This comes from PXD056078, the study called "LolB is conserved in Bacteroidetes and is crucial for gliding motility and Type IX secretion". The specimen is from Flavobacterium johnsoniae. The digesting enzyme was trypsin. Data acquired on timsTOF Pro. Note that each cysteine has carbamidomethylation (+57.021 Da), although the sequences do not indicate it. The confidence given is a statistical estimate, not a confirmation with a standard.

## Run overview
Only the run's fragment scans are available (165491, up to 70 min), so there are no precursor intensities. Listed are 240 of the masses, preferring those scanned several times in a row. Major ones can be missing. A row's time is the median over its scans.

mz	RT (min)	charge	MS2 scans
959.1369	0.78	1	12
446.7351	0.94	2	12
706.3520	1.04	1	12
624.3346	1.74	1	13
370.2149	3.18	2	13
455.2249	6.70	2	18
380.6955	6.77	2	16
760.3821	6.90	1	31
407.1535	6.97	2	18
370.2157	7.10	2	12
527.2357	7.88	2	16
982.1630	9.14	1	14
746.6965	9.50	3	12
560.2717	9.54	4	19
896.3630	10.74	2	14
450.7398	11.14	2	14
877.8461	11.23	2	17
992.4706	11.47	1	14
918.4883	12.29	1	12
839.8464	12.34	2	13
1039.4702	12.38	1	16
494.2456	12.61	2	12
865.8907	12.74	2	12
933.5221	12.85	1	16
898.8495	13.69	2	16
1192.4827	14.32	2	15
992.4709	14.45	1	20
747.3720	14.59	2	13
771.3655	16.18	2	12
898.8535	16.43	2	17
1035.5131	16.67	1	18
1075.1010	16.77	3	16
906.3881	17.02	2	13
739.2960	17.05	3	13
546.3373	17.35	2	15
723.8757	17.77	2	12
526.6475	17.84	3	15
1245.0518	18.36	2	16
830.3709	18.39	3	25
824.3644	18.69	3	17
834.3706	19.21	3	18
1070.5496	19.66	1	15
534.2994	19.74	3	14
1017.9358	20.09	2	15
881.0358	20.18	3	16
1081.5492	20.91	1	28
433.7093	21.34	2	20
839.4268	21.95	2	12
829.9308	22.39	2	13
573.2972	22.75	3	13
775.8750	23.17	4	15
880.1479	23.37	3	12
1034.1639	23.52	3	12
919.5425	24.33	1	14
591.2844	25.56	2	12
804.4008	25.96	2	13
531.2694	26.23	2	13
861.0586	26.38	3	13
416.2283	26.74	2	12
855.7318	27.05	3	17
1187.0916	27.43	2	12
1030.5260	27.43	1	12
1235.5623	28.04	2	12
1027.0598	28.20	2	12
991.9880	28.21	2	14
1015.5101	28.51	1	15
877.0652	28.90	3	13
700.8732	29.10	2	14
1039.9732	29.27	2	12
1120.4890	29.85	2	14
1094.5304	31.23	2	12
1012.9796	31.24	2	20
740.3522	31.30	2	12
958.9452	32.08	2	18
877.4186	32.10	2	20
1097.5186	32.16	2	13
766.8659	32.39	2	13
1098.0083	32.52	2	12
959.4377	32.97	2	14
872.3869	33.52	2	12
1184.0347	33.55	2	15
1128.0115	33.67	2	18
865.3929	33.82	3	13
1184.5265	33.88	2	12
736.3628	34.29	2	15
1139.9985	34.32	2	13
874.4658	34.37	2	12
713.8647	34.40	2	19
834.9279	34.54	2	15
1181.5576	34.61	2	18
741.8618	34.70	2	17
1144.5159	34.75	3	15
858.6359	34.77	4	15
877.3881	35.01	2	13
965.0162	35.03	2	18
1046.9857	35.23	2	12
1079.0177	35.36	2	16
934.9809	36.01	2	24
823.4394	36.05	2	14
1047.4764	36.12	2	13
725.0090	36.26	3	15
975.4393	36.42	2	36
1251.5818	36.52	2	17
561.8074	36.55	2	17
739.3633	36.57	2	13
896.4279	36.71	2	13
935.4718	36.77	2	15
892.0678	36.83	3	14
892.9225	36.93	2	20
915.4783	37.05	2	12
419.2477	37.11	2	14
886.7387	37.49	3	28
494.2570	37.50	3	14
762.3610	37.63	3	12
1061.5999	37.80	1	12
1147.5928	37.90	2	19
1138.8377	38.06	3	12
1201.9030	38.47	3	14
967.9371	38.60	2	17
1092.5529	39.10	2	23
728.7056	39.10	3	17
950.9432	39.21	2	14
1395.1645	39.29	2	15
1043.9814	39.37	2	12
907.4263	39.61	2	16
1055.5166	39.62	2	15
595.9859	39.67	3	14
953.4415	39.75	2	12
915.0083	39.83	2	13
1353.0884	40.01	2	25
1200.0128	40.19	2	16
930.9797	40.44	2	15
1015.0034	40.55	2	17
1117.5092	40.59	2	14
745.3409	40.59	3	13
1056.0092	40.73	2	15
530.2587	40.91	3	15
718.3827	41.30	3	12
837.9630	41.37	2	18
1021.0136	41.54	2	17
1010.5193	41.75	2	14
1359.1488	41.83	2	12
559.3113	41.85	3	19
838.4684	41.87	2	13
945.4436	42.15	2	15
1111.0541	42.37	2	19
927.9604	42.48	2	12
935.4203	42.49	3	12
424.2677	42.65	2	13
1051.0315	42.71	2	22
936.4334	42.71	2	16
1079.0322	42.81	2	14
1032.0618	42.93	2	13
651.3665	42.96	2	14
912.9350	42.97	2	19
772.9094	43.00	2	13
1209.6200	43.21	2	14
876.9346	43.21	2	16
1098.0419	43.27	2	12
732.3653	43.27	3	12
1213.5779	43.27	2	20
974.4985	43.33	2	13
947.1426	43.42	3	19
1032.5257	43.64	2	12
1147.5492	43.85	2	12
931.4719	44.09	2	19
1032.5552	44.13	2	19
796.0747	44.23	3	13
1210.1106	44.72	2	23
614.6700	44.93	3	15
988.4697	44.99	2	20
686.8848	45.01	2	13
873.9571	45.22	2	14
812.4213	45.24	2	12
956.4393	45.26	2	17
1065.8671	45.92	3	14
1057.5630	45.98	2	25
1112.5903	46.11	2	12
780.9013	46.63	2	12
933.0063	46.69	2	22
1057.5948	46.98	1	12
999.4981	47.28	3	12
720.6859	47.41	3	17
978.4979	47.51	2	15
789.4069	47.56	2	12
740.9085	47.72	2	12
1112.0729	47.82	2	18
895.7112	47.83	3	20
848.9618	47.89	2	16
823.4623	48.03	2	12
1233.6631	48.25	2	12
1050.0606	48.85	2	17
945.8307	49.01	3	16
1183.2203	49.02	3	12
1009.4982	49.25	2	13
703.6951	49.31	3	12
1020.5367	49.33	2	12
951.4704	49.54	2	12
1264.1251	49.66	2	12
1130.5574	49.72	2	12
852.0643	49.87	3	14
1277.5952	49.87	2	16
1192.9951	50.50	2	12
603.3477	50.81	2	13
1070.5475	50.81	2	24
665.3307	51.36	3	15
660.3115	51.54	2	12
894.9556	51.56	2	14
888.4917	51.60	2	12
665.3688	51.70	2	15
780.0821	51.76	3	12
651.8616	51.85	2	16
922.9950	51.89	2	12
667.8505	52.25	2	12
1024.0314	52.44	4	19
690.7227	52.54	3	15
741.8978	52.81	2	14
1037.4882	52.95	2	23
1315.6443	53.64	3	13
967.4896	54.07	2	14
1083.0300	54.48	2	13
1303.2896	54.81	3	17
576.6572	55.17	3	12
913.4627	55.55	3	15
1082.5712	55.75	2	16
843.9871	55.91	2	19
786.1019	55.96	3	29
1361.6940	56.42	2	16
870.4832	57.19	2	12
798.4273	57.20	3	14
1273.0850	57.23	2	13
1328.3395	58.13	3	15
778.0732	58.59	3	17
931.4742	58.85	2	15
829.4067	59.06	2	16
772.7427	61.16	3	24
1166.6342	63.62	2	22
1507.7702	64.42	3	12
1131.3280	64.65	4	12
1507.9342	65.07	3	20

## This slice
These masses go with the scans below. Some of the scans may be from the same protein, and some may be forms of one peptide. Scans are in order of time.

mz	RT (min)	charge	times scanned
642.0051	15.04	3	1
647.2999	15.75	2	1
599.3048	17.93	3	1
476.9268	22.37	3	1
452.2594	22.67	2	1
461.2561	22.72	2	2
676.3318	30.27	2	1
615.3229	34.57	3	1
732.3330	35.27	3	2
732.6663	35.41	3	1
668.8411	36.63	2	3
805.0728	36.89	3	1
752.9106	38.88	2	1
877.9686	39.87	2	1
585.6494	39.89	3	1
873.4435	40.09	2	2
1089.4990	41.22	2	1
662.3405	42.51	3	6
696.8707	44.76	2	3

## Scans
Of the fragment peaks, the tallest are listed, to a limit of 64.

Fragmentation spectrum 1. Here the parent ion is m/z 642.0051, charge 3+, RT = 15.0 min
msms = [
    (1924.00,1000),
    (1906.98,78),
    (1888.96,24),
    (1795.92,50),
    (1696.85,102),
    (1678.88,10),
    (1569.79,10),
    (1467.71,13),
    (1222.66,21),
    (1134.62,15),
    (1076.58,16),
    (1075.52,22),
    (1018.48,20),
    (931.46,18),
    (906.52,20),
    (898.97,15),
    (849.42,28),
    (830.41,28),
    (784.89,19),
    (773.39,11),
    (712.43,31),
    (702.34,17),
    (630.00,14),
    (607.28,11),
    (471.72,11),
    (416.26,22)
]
Peaks accounted for:
- 416.26: y3 +QIR
- 702.34: y6 +GND
- 773.39: y7 +A
- 830.41: y8 +G
- 931.46: y9 +T
- 1018.48: y10 +S
- 1075.52: y11 +G
- 1467.71: y15
- 784.89: y16++ +T
- 1696.85: y18 +GA
- 1795.92: y19 +V
- 712.43: b8
- 906.52: b10 +HG
- 1222.66: b14
- 1076.58: b12-H2O
- 1924.00: parent
Peptide call: KVGATAIAHGSTGAGNDQIR
How sure: 99%

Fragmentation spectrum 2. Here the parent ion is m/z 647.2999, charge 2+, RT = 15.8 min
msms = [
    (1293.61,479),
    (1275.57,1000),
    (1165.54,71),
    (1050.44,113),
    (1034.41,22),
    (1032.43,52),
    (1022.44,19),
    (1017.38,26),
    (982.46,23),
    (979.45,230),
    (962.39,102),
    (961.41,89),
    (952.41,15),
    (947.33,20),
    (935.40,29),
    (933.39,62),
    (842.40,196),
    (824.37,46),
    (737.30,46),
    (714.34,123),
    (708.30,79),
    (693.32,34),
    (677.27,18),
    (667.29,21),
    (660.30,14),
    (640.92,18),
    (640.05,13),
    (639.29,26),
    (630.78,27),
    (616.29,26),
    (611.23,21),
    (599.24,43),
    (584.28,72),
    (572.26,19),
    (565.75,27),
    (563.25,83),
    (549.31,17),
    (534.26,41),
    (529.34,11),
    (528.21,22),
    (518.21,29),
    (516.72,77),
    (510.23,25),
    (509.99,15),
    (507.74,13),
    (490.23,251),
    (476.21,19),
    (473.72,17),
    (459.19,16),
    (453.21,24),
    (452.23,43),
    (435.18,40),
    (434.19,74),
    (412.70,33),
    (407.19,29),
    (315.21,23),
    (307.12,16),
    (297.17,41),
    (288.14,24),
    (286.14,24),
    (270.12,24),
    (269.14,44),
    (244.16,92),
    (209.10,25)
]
Peaks accounted for:
- 244.16: y2 +PK
- 315.21: y3 +A
- 714.34: y6 +MMH
- 842.40: y7 +Q
- 979.45: y8 +H
- 490.23: y8++
- 1165.54: y9 +W
- 1050.44: b8
- 434.19: b3-H2O
- 435.18: b3-NH3
- 961.41: b7-H2O
- 962.39: b7-NH3
- 1032.43: b8-H2O
- 516.72: b8-H2O++
- 565.75: b9-NH3++
- 1022.44: a8
Peptide call: QWHQMMHAPK
How sure: 99%

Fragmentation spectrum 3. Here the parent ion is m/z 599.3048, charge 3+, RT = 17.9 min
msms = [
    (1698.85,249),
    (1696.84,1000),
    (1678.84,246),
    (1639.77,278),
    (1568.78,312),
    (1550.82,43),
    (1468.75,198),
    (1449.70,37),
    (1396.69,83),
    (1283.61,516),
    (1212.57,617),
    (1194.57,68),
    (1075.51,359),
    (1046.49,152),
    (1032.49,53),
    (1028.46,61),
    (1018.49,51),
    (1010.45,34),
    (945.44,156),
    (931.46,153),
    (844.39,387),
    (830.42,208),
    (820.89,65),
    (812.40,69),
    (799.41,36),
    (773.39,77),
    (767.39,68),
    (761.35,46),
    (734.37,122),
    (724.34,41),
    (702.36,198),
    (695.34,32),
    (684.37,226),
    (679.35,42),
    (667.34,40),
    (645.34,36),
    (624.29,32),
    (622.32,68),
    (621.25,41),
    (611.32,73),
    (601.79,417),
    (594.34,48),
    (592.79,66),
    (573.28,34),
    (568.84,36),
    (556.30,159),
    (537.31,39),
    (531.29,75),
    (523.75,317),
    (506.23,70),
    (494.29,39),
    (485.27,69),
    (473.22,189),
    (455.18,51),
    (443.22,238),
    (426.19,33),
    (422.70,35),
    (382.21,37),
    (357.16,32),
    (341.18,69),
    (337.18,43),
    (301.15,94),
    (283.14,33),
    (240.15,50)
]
Against scan 1, the neutral mass is about 128.10 Da lighter. Recurring here: that scan's y6, y7, y8, y9, y10, y11 and y18.
Peaks accounted for:
- 531.29: y4
- 645.34: y5 +N
- 702.36: y6 +G
- 773.39: y7 +A
- 830.42: y8 +G
- 931.46: y9 +T
- 1018.49: y10 +S
- 1075.51: y11 +G
- 1212.57: y12 +H
- 1283.61: y13 +A
- 1396.69: y14 +I
- 734.37: y15++ +A
- 1568.78: y16 +T
- 1696.84: y18 +GA
- 812.40: y8-H2O
- 1194.57: y12-H2O
- 1449.70: y15-H2O
- 1678.84: y18-H2O
- 382.21: b5-H2O
- 301.15: internal GATA
Peptide call: VGATAIAHGSTGAGNDQIR
How sure: 99%

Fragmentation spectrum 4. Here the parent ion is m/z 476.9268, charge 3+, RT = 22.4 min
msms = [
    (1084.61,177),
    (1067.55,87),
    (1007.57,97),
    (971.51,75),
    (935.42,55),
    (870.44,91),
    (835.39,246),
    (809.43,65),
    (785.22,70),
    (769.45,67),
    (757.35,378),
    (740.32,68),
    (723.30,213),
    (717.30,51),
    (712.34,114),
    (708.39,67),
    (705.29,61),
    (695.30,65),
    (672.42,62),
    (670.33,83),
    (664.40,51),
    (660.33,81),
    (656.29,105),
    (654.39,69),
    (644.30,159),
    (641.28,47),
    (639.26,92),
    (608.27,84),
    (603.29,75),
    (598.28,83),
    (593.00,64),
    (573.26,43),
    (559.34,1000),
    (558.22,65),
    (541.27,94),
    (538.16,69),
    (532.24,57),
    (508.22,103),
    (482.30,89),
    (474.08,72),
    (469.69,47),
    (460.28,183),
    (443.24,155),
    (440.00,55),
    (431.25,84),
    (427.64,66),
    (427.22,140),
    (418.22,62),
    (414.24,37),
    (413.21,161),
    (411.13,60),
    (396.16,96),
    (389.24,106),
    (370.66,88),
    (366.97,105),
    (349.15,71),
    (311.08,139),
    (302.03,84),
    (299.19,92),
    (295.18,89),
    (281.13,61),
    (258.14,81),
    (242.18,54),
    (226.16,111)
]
Peaks accounted for:
- 389.24: y3 +LEK
- 460.28: y4 +A
- 559.34: y5 +V
- 672.42: y6 +I
- 1084.61: y10
- 757.35: b7
- 870.44: b8 +I
- 258.14: y2-H2O
- 769.45: y7-NH3
- 1067.55: y10-NH3
- 740.32: b7-NH3
- 370.66: b7-NH3++
Peptide call: TDKPSNNIVALEK
How sure: 90%

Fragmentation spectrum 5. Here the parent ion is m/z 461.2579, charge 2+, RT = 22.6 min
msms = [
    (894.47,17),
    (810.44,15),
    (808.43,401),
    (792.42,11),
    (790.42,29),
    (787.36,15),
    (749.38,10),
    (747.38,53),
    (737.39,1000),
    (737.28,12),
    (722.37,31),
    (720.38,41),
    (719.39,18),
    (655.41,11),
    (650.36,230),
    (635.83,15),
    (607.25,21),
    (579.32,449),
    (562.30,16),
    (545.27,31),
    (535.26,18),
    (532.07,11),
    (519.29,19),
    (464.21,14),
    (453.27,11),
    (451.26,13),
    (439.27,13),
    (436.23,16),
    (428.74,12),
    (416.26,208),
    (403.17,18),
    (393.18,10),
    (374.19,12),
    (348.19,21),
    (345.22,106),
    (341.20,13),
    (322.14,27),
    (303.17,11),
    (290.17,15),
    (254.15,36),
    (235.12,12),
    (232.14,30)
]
Peaks accounted for:
- 232.14: y2 +GR
- 345.22: y3 +I
- 416.26: y4 +A
- 579.32: y5 +Y
- 290.17: y5++
- 650.36: y6 +A
- 737.39: y7 +S
- 808.43: y8 +A
- 562.30: y5-NH3
- 719.39: y7-H2O
- 790.42: y8-H2O
- 254.15: b3-H2O
- 322.14: internal SAY
- 348.19: internal YAI
Peptide call: LASAYAIGR
How sure: 99%

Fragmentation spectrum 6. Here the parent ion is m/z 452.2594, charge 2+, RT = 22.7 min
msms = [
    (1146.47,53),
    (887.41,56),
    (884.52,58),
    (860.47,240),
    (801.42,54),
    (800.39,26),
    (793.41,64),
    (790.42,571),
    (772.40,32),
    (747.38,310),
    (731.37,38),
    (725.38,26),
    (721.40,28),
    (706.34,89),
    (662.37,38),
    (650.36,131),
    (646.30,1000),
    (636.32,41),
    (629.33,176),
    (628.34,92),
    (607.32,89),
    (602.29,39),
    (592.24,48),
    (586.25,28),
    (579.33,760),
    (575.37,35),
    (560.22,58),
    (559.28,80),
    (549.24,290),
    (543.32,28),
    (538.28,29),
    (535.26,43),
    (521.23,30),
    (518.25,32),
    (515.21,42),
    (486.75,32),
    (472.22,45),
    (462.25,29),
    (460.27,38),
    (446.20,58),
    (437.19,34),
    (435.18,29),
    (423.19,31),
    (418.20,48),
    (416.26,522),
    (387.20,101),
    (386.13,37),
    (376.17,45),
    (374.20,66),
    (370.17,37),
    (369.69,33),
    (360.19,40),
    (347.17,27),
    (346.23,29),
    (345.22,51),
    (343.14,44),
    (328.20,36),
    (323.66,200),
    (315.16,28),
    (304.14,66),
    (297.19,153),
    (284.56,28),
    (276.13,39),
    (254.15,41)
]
Compared with scan 5, the neutral mass is about 18.00 Da lighter. Recurring here: that scan's y3, y4, y5 and y6. Moved by the same mass: that scan's y8 to 790.42.
Peaks accounted for:
- 345.22: y3 +IGR
- 416.26: y4 +A
- 579.33: y5 +Y
- 650.36: y6 +A
- 360.19: y7++ +S(-h2o)
- 790.42: y8 +A
- 254.15: b3 +LAS(-h2o)
- 559.28: b6 +AYA
- 328.20: y3-NH3
- 772.40: y8-H2O
- 387.20: y8-NH3++
Peptide call: LAS(-h2o)AYAIGR
How sure: 90%

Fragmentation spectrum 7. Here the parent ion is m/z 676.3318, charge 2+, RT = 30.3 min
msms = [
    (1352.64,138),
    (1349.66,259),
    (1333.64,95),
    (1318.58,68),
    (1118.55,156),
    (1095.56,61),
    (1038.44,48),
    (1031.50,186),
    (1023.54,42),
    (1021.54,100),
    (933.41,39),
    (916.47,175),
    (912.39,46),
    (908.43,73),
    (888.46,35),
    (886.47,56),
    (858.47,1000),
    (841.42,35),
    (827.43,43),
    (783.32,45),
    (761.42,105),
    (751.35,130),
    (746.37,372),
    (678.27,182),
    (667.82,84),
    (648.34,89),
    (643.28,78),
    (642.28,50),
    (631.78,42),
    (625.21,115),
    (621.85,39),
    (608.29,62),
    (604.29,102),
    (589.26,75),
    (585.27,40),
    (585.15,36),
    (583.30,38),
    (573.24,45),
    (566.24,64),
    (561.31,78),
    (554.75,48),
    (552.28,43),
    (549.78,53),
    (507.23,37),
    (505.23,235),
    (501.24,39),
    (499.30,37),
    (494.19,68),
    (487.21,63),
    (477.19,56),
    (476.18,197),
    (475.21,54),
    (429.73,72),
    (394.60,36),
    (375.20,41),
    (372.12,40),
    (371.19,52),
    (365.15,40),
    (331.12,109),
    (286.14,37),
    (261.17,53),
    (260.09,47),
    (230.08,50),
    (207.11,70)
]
Peaks accounted for:
- 375.20: y3 +AER
- 561.31: y5 +VS
- 648.34: y6 +S
- 761.42: y7 +L
- 858.47: y8 +P
- 1021.54: y9 +Y
- 230.08: b2 +NN(deam)
- 331.12: b3 +T
- 494.19: b4 +Y
- 476.18: b4-H2O
- 667.82: parent-NH3++
Peptide call: NN(deam)TYPLSVSAER
How sure: 60%
Alternatives: N(deam)NTYPLSVSAER 35%

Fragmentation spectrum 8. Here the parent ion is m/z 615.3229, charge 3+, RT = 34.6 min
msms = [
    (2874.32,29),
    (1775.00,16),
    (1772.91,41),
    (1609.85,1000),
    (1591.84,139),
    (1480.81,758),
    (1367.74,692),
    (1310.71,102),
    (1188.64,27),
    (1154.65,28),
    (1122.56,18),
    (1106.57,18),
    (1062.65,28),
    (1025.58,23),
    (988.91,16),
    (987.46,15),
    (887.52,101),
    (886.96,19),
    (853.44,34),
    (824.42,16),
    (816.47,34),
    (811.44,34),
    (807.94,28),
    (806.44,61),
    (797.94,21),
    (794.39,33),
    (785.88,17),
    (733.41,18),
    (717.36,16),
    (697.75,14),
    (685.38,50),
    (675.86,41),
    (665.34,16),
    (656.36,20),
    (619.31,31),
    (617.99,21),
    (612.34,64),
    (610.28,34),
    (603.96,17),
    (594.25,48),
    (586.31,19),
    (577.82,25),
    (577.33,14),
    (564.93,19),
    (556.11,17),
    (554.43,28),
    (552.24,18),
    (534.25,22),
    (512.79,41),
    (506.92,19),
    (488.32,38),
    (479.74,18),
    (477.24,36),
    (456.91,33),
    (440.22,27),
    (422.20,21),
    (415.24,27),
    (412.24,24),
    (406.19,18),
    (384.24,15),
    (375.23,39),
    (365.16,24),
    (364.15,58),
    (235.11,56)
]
Peaks accounted for:
- 375.23: y3 +LDK
- 488.32: y4 +I
- 816.47: y7 +NLT
- 887.52: y8 +A
- 512.79: y9++ +H
- 612.34: y11++ +AQ
- 1310.71: y12 +S
- 1367.74: y13 +G
- 1480.81: y14 +L
- 1609.85: y15 +E
- 1772.91: y16 +Y
- 886.96: y16++
- 235.11: b2 +AY
- 364.15: b3 +E
- 477.24: b4 +L
- 534.25: b5 +G
- 675.86: y13-NH3++
- 1591.84: y15-H2O
- 619.31: b12-H2O++
- 406.19: internal YEL
Peptide call: AYELGSAQHANLTILDK
How sure: 99%

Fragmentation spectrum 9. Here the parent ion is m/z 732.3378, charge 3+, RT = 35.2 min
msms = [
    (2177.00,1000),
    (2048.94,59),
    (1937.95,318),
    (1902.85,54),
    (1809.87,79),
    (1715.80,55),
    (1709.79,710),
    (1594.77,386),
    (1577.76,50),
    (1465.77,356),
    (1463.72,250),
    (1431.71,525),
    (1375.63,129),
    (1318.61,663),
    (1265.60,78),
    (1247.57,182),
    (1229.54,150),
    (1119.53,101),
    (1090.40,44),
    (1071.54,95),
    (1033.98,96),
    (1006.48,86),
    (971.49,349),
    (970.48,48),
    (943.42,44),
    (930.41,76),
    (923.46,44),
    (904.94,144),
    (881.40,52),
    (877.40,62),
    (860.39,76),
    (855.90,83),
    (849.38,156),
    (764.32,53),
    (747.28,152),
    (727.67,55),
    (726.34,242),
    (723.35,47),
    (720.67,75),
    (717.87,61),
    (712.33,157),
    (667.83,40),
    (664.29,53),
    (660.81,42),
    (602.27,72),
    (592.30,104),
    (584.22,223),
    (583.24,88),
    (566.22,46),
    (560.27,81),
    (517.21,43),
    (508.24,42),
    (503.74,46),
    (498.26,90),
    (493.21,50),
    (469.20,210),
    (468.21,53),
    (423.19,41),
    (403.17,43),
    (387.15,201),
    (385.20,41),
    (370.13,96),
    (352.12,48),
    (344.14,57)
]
Peaks accounted for:
- 712.33: y5
- 849.38: y6 +H
- 1119.53: y9 +NGV
- 560.27: y9++
- 1318.61: y11 +AQ
- 1431.71: y12 +L
- 1594.77: y13 +Y
- 1709.79: y14 +D
- 904.94: y15++ +V
- 1033.98: y17++ +EE
- 387.15: b3 +QEE
- 764.32: b6 +VDY
- 877.40: b7 +L
- 1247.57: b11
- 2048.94: b17
- 1577.76: y13-NH3
- 370.13: b3-NH3
- 468.21: b4-H2O
- 469.20: b4-NH3
- 583.24: b5-H2O
- 584.22: b5-NH3
- 747.28: b6-NH3
- 930.41: b8-H2O
- 1229.54: b11-H2O
- 1902.85: b16-NH3
- 726.34: parent-H2O+++
- 344.14: internal EVD
Peptide call: QEEVDYLAQNGVHYSWEK
How sure: 99%

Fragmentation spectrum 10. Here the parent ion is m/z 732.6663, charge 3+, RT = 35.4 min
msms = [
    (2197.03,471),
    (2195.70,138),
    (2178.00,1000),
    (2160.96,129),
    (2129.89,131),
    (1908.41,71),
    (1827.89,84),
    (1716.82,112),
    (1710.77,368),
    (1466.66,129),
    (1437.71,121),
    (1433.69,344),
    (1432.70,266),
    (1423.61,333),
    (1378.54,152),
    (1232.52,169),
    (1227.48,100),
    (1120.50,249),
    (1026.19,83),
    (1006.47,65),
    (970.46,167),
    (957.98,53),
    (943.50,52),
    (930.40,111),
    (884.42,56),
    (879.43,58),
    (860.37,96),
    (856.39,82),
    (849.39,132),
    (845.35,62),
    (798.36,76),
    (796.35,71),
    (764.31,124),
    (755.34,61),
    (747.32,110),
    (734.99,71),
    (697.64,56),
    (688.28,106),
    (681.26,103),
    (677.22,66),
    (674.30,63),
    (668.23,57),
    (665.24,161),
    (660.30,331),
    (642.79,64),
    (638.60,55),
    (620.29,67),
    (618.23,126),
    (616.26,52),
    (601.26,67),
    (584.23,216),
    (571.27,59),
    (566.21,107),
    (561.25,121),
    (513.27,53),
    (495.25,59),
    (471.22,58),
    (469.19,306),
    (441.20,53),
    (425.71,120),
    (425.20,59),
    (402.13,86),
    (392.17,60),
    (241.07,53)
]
Peaks accounted for:
- 849.39: y6
- 425.20: y6++
- 1120.50: y9 +N(deam)GV
- 660.30: y11++ +AQ
- 1432.70: y12 +L
- 1710.77: y14 +DY
- 764.31: b6
- 616.26: y10-NH3++
- 469.19: b4-NH3
- 584.23: b5-NH3
- 860.37: b7-NH3
- 1466.66: b13-H2O
- 1433.69: y12 13C
Peptide call: QEEVDYLAQN(deam)GVHYSWEK
How sure: 40%

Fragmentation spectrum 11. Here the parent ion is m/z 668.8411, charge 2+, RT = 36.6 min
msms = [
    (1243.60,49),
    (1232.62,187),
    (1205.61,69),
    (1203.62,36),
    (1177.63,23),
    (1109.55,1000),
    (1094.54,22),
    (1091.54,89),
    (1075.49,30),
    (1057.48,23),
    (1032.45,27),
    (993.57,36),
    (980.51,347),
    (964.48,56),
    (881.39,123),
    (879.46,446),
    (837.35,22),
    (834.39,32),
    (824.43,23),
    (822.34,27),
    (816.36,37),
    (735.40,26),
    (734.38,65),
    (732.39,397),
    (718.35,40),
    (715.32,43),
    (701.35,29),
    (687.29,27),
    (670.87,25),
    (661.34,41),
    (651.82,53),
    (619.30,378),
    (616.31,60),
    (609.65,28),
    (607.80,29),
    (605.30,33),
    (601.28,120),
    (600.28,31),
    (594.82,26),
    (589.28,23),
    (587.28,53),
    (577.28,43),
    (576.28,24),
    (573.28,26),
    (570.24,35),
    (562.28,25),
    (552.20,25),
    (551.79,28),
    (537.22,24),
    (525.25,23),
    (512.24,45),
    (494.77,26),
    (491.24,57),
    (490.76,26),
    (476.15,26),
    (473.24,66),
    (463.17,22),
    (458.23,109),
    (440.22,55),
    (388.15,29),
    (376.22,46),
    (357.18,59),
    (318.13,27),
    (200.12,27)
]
Peaks accounted for:
- 376.22: y3 +TQK
- 491.24: y4 +D
- 619.30: y5 +Q
- 732.39: y6 +L
- 879.46: y7 +F
- 980.51: y8 +T
- 490.76: y8++
- 1109.55: y9 +E
- 357.18: b3 +NIE
- 458.23: b4 +T
- 605.30: b5 +F
- 473.24: y4-H2O
- 1091.54: y9-H2O
- 1205.61: y10-NH3
- 440.22: b4-H2O
- 587.28: b5-H2O
- 701.35: b6-NH3
Peptide call: NIETFLQDTQK
How sure: 99%

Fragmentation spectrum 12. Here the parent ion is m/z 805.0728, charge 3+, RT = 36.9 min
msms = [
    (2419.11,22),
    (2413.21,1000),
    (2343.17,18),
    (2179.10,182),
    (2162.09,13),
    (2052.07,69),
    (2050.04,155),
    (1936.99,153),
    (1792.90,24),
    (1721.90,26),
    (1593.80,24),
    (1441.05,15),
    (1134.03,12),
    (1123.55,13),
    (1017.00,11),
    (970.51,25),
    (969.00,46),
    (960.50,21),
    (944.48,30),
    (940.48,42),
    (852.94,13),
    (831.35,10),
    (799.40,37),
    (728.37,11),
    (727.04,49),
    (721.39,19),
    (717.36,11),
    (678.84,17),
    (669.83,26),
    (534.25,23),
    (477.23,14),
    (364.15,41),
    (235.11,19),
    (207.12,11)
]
Compared with scan 8, this peptide measures about 569.25 Da heavier. The peaks in common include that scan's b2, b3, b4 and b5. Moved by the same mass: that scan's y3 to 944.48 (y7 here), y13 to 1936.99 (y17 here), y14 to 2050.04 (y18 here), y15 to 2179.10 (y19 here).
Peaks accounted for:
- 944.48: y7
- 1593.80: y13
- 1721.90: y14 +Q
- 1792.90: y15 +A
- 940.48: y16++ +S
- 1936.99: y17 +G
- 969.00: y17++
- 2050.04: y18 +L
- 2179.10: y19 +E
- 727.04: y19+++
- 235.11: b2 +AY
- 364.15: b3 +E
- 477.23: b4 +L
- 534.25: b5 +G
- 678.84: b13++
- 1134.03: b20++
- 852.94: y14-NH3++
- 1017.00: y18-NH3++
- 2162.09: y19-NH3
- 669.83: b13-H2O++
- 207.12: a2
- 799.40: parent-NH3+++
- 2413.21: parent
Peptide call: AYELGSAQHANLTILDKYYDK
How sure: 99%

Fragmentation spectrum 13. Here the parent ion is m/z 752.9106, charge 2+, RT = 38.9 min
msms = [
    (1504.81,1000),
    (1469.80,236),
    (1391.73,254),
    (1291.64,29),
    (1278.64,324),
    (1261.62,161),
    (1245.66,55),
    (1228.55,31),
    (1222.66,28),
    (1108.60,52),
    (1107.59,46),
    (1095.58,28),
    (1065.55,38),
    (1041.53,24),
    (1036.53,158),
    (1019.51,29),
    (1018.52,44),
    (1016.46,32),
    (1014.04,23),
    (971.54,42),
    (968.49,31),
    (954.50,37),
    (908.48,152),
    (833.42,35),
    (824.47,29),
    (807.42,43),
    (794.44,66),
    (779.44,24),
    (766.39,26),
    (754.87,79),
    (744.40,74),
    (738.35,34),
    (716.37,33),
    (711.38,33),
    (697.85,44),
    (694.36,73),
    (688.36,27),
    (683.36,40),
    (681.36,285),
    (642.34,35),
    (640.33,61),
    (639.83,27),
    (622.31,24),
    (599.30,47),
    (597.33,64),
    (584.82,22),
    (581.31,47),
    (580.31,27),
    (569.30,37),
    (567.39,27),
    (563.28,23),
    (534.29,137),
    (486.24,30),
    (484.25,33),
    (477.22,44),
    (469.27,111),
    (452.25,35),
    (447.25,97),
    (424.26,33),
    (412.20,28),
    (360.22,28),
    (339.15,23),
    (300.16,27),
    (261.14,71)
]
Peaks accounted for:
- 360.22: y3 +VNK
- 447.25: y4 +S
- 534.29: y5 +S
- 681.36: y6 +F
- 794.44: y7 +I
- 908.48: y8 +N
- 1036.53: y9 +Q
- 1107.59: y10 +A
- 1278.64: y12 +GN
- 639.83: y12++
- 1391.73: y13 +L
- 469.27: b5
- 597.33: b6 +Q
- 711.38: b7 +N
- 824.47: b8 +I
- 971.54: b9 +F
- 1018.52: y9-H2O
- 1019.51: y9-NH3
- 1261.62: y12-NH3
- 452.25: b5-NH3
- 580.31: b6-NH3
- 694.36: b7-NH3
- 807.42: b8-NH3
- 954.50: b9-NH3
- 1041.53: b10-NH3
- 744.40: parent-NH3++
- 1504.81: parent
- 1108.60: y10 13C
Peptide call: ILGNAQNIFSSVNK
How sure: 99%

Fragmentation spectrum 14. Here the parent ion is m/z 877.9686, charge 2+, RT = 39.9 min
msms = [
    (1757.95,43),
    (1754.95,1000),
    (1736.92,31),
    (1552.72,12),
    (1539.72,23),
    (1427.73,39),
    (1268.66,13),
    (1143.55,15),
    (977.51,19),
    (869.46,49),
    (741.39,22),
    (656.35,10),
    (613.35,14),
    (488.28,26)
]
Peaks accounted for:
- 488.28: y5
- 1427.73: y13
- 741.39: b6
- 869.46: b7 +Q
- 1754.95: parent
Peptide call: ITLHFEQGELVGLNGK
How sure: 90%

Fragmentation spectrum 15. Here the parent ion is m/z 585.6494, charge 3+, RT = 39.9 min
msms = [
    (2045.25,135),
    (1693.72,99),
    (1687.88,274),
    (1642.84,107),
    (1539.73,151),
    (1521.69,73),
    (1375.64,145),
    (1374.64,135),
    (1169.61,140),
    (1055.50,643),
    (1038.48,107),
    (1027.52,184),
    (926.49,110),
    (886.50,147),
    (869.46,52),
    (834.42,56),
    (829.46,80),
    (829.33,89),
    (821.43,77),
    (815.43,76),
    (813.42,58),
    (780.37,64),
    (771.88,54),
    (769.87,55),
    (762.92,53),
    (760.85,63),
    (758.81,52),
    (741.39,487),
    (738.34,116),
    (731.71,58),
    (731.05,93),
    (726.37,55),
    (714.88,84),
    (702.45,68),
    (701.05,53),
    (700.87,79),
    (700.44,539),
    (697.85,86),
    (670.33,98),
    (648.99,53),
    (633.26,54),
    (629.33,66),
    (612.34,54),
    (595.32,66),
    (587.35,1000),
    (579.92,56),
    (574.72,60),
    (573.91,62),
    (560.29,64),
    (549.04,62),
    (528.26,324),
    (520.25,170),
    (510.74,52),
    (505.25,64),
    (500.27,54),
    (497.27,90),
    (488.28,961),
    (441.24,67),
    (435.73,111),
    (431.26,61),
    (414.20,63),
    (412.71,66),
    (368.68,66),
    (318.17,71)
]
The same neutral mass as scan 14, at another charge and at about the same time. The peaks in common include scan 14's b6, b7 and y5.
Peaks accounted for:
- 318.17: y3 +NGK
- 431.26: y4 +L
- 488.28: y5 +G
- 587.35: y6 +V
- 700.44: y7 +L
- 886.50: y9 +GE
- 821.43: y15++
- 612.34: b5
- 741.39: b6 +E
- 869.46: b7 +Q
- 926.49: b8 +G
- 1055.50: b9 +E
- 528.26: b9++
- 1038.48: b9-NH3
- 1027.52: a9
Peptide call: ITLHFEQGELVGLNGK
How sure: 99%

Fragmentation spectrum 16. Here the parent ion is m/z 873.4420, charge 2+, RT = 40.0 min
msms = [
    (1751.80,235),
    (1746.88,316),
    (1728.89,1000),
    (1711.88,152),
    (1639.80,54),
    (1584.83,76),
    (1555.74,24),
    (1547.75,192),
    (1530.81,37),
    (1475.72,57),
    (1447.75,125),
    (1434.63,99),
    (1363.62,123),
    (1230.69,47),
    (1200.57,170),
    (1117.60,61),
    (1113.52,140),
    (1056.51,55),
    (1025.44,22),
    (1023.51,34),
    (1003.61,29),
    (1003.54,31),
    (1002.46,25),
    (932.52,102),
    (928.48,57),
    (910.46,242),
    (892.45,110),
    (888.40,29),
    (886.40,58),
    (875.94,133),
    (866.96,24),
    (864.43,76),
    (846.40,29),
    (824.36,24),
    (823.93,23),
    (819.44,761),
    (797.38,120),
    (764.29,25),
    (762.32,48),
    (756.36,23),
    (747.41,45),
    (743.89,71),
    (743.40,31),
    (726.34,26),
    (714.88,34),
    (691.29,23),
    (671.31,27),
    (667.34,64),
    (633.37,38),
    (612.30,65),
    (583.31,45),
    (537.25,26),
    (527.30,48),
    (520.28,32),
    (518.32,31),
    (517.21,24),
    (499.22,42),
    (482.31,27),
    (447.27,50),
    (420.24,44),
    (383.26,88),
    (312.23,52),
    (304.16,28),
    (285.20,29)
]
Peaks accounted for:
- 886.40: y7
- 1056.51: y9 +GL
- 1113.52: y10 +G
- 1200.57: y11 +S
- 1363.62: y12 +Y
- 1547.75: y14 +LA
- 823.93: y15++ +V
- 312.23: b3 +VVL
- 383.26: b4 +A
- 633.37: b6 +YS
- 747.41: b8 +GG
- 864.43: parent-H2O++
Peptide call: VVLAYSGGLDTSYCLK
How sure: 99%

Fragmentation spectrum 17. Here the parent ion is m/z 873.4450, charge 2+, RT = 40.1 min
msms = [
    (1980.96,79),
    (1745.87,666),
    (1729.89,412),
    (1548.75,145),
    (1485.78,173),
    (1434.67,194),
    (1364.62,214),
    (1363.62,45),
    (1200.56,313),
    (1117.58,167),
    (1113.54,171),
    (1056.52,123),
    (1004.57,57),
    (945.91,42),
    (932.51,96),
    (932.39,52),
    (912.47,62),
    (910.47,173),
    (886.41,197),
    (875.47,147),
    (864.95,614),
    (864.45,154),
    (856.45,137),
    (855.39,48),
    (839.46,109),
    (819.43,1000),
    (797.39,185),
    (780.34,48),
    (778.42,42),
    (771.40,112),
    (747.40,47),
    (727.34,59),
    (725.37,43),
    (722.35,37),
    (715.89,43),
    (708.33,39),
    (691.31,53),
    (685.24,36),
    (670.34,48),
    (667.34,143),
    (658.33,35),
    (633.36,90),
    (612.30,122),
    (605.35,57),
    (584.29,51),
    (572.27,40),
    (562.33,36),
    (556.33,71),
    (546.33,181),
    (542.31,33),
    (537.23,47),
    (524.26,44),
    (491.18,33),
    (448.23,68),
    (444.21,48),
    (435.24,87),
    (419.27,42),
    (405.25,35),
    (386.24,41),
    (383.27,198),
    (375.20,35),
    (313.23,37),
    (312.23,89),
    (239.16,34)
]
The same precursor as scan 16 and at about the same time. Recurring here: that scan's b4, b6, b8, y7, y9, y10, y11 and y12.
Peaks accounted for:
- 670.34: y5
- 886.41: y7 +DT
- 1056.52: y9 +GL
- 1113.54: y10 +G
- 1200.56: y11 +S
- 1363.62: y12 +Y
- 1434.67: y13 +A
- 312.23: b3 +VVL
- 383.27: b4 +A
- 546.33: b5 +Y
- 633.36: b6 +S
- 747.40: b8 +GG
- 864.45: parent-H2O++
- 864.95: parent-NH3++
Peptide call: VVLAYSGGLDTSYCLK
How sure: 90%

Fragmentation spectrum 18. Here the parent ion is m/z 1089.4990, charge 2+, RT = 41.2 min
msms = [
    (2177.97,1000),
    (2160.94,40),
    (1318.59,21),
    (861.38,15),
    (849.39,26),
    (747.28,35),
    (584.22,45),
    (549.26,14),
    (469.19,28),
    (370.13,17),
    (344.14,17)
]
Peaks accounted for:
- 549.26: y4
- 849.39: y6 +HY
- 1318.59: y11
- 370.13: b3 +(pyro)-QEE
- 469.19: b4 +V
- 584.22: b5 +D
- 747.28: b6 +Y
- 2177.97: parent
Peptide call: (pyro)-QEEVDYLAQNGVHYSWEK
How sure: 90%

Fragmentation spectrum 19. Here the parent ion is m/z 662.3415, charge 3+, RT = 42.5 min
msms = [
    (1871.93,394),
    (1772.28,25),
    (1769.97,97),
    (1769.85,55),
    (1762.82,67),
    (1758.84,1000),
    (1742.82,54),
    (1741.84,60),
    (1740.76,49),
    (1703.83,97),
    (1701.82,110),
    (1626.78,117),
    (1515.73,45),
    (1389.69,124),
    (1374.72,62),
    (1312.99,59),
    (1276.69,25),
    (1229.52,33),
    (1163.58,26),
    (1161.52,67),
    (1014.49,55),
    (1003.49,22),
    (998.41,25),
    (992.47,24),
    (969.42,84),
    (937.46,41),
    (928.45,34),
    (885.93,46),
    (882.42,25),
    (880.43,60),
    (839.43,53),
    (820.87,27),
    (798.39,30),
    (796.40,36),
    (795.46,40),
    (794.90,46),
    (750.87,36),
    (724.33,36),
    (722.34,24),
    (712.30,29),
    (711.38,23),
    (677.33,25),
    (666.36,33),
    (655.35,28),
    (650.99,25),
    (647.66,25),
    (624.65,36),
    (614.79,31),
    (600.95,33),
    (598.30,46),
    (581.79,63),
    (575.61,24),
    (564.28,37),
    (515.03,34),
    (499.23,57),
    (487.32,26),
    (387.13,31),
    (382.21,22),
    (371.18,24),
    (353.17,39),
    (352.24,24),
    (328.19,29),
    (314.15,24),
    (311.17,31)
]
Compared with scan 13, the neutral mass is about 480.20 Da heavier. Recurring here: scan 13's b7. Shifted by that mass: scan 13's y5 to 1014.49 (y9 here), y12 to 1758.84 (y16 here), y13 to 1871.93 (y17 here).
Peaks accounted for:
- 371.18: y6++
- 1014.49: y9 +SSV
- 1701.82: y15
- 1758.84: y16 +G
- 1871.93: y17 +L
- 624.65: y17+++
- 711.38: b7
- 724.33: y6-NH3
- 499.23: y9-NH3++
- 1741.84: y16-NH3
- 314.15: internal NAQ
Peptide call: ILGNAQNIFSSVNKLDHD
How sure: 90%

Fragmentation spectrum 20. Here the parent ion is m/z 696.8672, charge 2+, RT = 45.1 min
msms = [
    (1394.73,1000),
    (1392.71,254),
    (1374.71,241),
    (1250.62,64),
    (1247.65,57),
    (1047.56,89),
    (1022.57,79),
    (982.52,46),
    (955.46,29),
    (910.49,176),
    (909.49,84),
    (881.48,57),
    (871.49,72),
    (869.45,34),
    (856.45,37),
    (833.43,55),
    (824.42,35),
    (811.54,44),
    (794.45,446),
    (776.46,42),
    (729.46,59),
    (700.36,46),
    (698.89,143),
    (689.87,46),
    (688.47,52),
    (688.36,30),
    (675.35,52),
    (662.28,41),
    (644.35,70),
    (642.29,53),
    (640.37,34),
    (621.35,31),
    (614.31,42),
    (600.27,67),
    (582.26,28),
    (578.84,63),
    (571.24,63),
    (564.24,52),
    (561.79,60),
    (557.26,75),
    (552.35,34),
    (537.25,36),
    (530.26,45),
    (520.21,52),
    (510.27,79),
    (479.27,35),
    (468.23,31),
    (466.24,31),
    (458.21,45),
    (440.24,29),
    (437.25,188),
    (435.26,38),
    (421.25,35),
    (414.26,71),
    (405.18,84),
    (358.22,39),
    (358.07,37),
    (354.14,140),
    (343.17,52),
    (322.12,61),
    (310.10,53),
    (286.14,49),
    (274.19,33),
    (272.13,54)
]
Peaks accounted for:
- 274.19: y2 +VR
- 437.25: y3 +Y
- 794.45: y6 +PFL
- 909.49: y7 +D
- 1022.57: y8 +L
- 1247.65: y10-NH3
- 354.14: b3-NH3
- 466.24: b4-H2O
- 582.26: b5-NH3
- 343.17: a3
- 688.36: parent-NH3++
Peptide call: QNQLDPFLYVR
How sure: 99%

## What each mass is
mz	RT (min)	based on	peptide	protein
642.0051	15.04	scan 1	KVGATAIAHGSTGAGNDQIR	argininosuccinate synthase (A5FEC7)
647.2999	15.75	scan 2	QWHQMMHAPK	Two component transcriptional regulator, LytTR family (A0A1M5JNA2)
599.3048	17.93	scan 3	VGATAIAHGSTGAGNDQIR	argininosuccinate synthase (A5FEC7)
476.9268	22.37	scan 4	TDKPSNNIVALEK	argininosuccinate synthase (A5FEC7)
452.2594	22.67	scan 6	LAS(-h2o)AYAIGR	argininosuccinate synthase (A5FEC7)
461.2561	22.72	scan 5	LASAYAIGR	argininosuccinate synthase (A5FEC7)
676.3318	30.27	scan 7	NN(deam)TYPLSVSAER (site uncertain)	argininosuccinate synthase (A5FEC7)
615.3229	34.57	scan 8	AYELGSAQHANLTILDK	argininosuccinate synthase (A5FEC7)
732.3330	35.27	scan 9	QEEVDYLAQNGVHYSWEK	argininosuccinate synthase (A5FEC7)
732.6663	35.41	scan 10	QEEVDYLAQN(deam)GVHYSWEK (only a guess)	argininosuccinate synthase (A5FEC7), if the peptide is right
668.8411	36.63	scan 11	NIETFLQDTQK	argininosuccinate synthase (A5FEC7)
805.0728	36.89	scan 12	AYELGSAQHANLTILDKYYDK	argininosuccinate synthase (A5FEC7)
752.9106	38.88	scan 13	ILGNAQNIFSSVNK	argininosuccinate synthase (A5FEC7)
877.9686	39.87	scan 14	ITLHFEQGELVGLNGK	argininosuccinate synthase (A5FEC7)
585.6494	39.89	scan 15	ITLHFEQGELVGLNGK	argininosuccinate synthase (A5FEC7)
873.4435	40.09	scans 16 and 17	VVLAYSGGLDTSYCLK	argininosuccinate synthase (A5FEC7)
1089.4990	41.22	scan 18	(pyro)-QEEVDYLAQNGVHYSWEK	argininosuccinate synthase (A5FEC7)
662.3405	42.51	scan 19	ILGNAQNIFSSVNKLDHD	argininosuccinate synthase (A5FEC7)
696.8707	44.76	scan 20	QNQLDPFLYVR	Two component transcriptional regulator, LytTR family (A0A1M5JNA2)

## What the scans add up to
- Scans 1, 3, 4, 5, 6, 7, 8, 9, 11, 12, 13, 14, 15, 16, 17, 18 and 19: 13 peptides of argininosuccinate synthase (Fjoh_3435, A5FEC7). These scans cover residues 4-19, 51-71, 84-95, 108-127, 153-170, 213-250, 318-328 and 380-397 of its 397 residues. Scan 10 may belong here too.
- Scans 2 and 20: 2 peptides of Two component transcriptional regulator, LytTR family (SAMN05444388_102610, A0A1M5JNA2). These scans cover residues 116-136 of its 237 residues.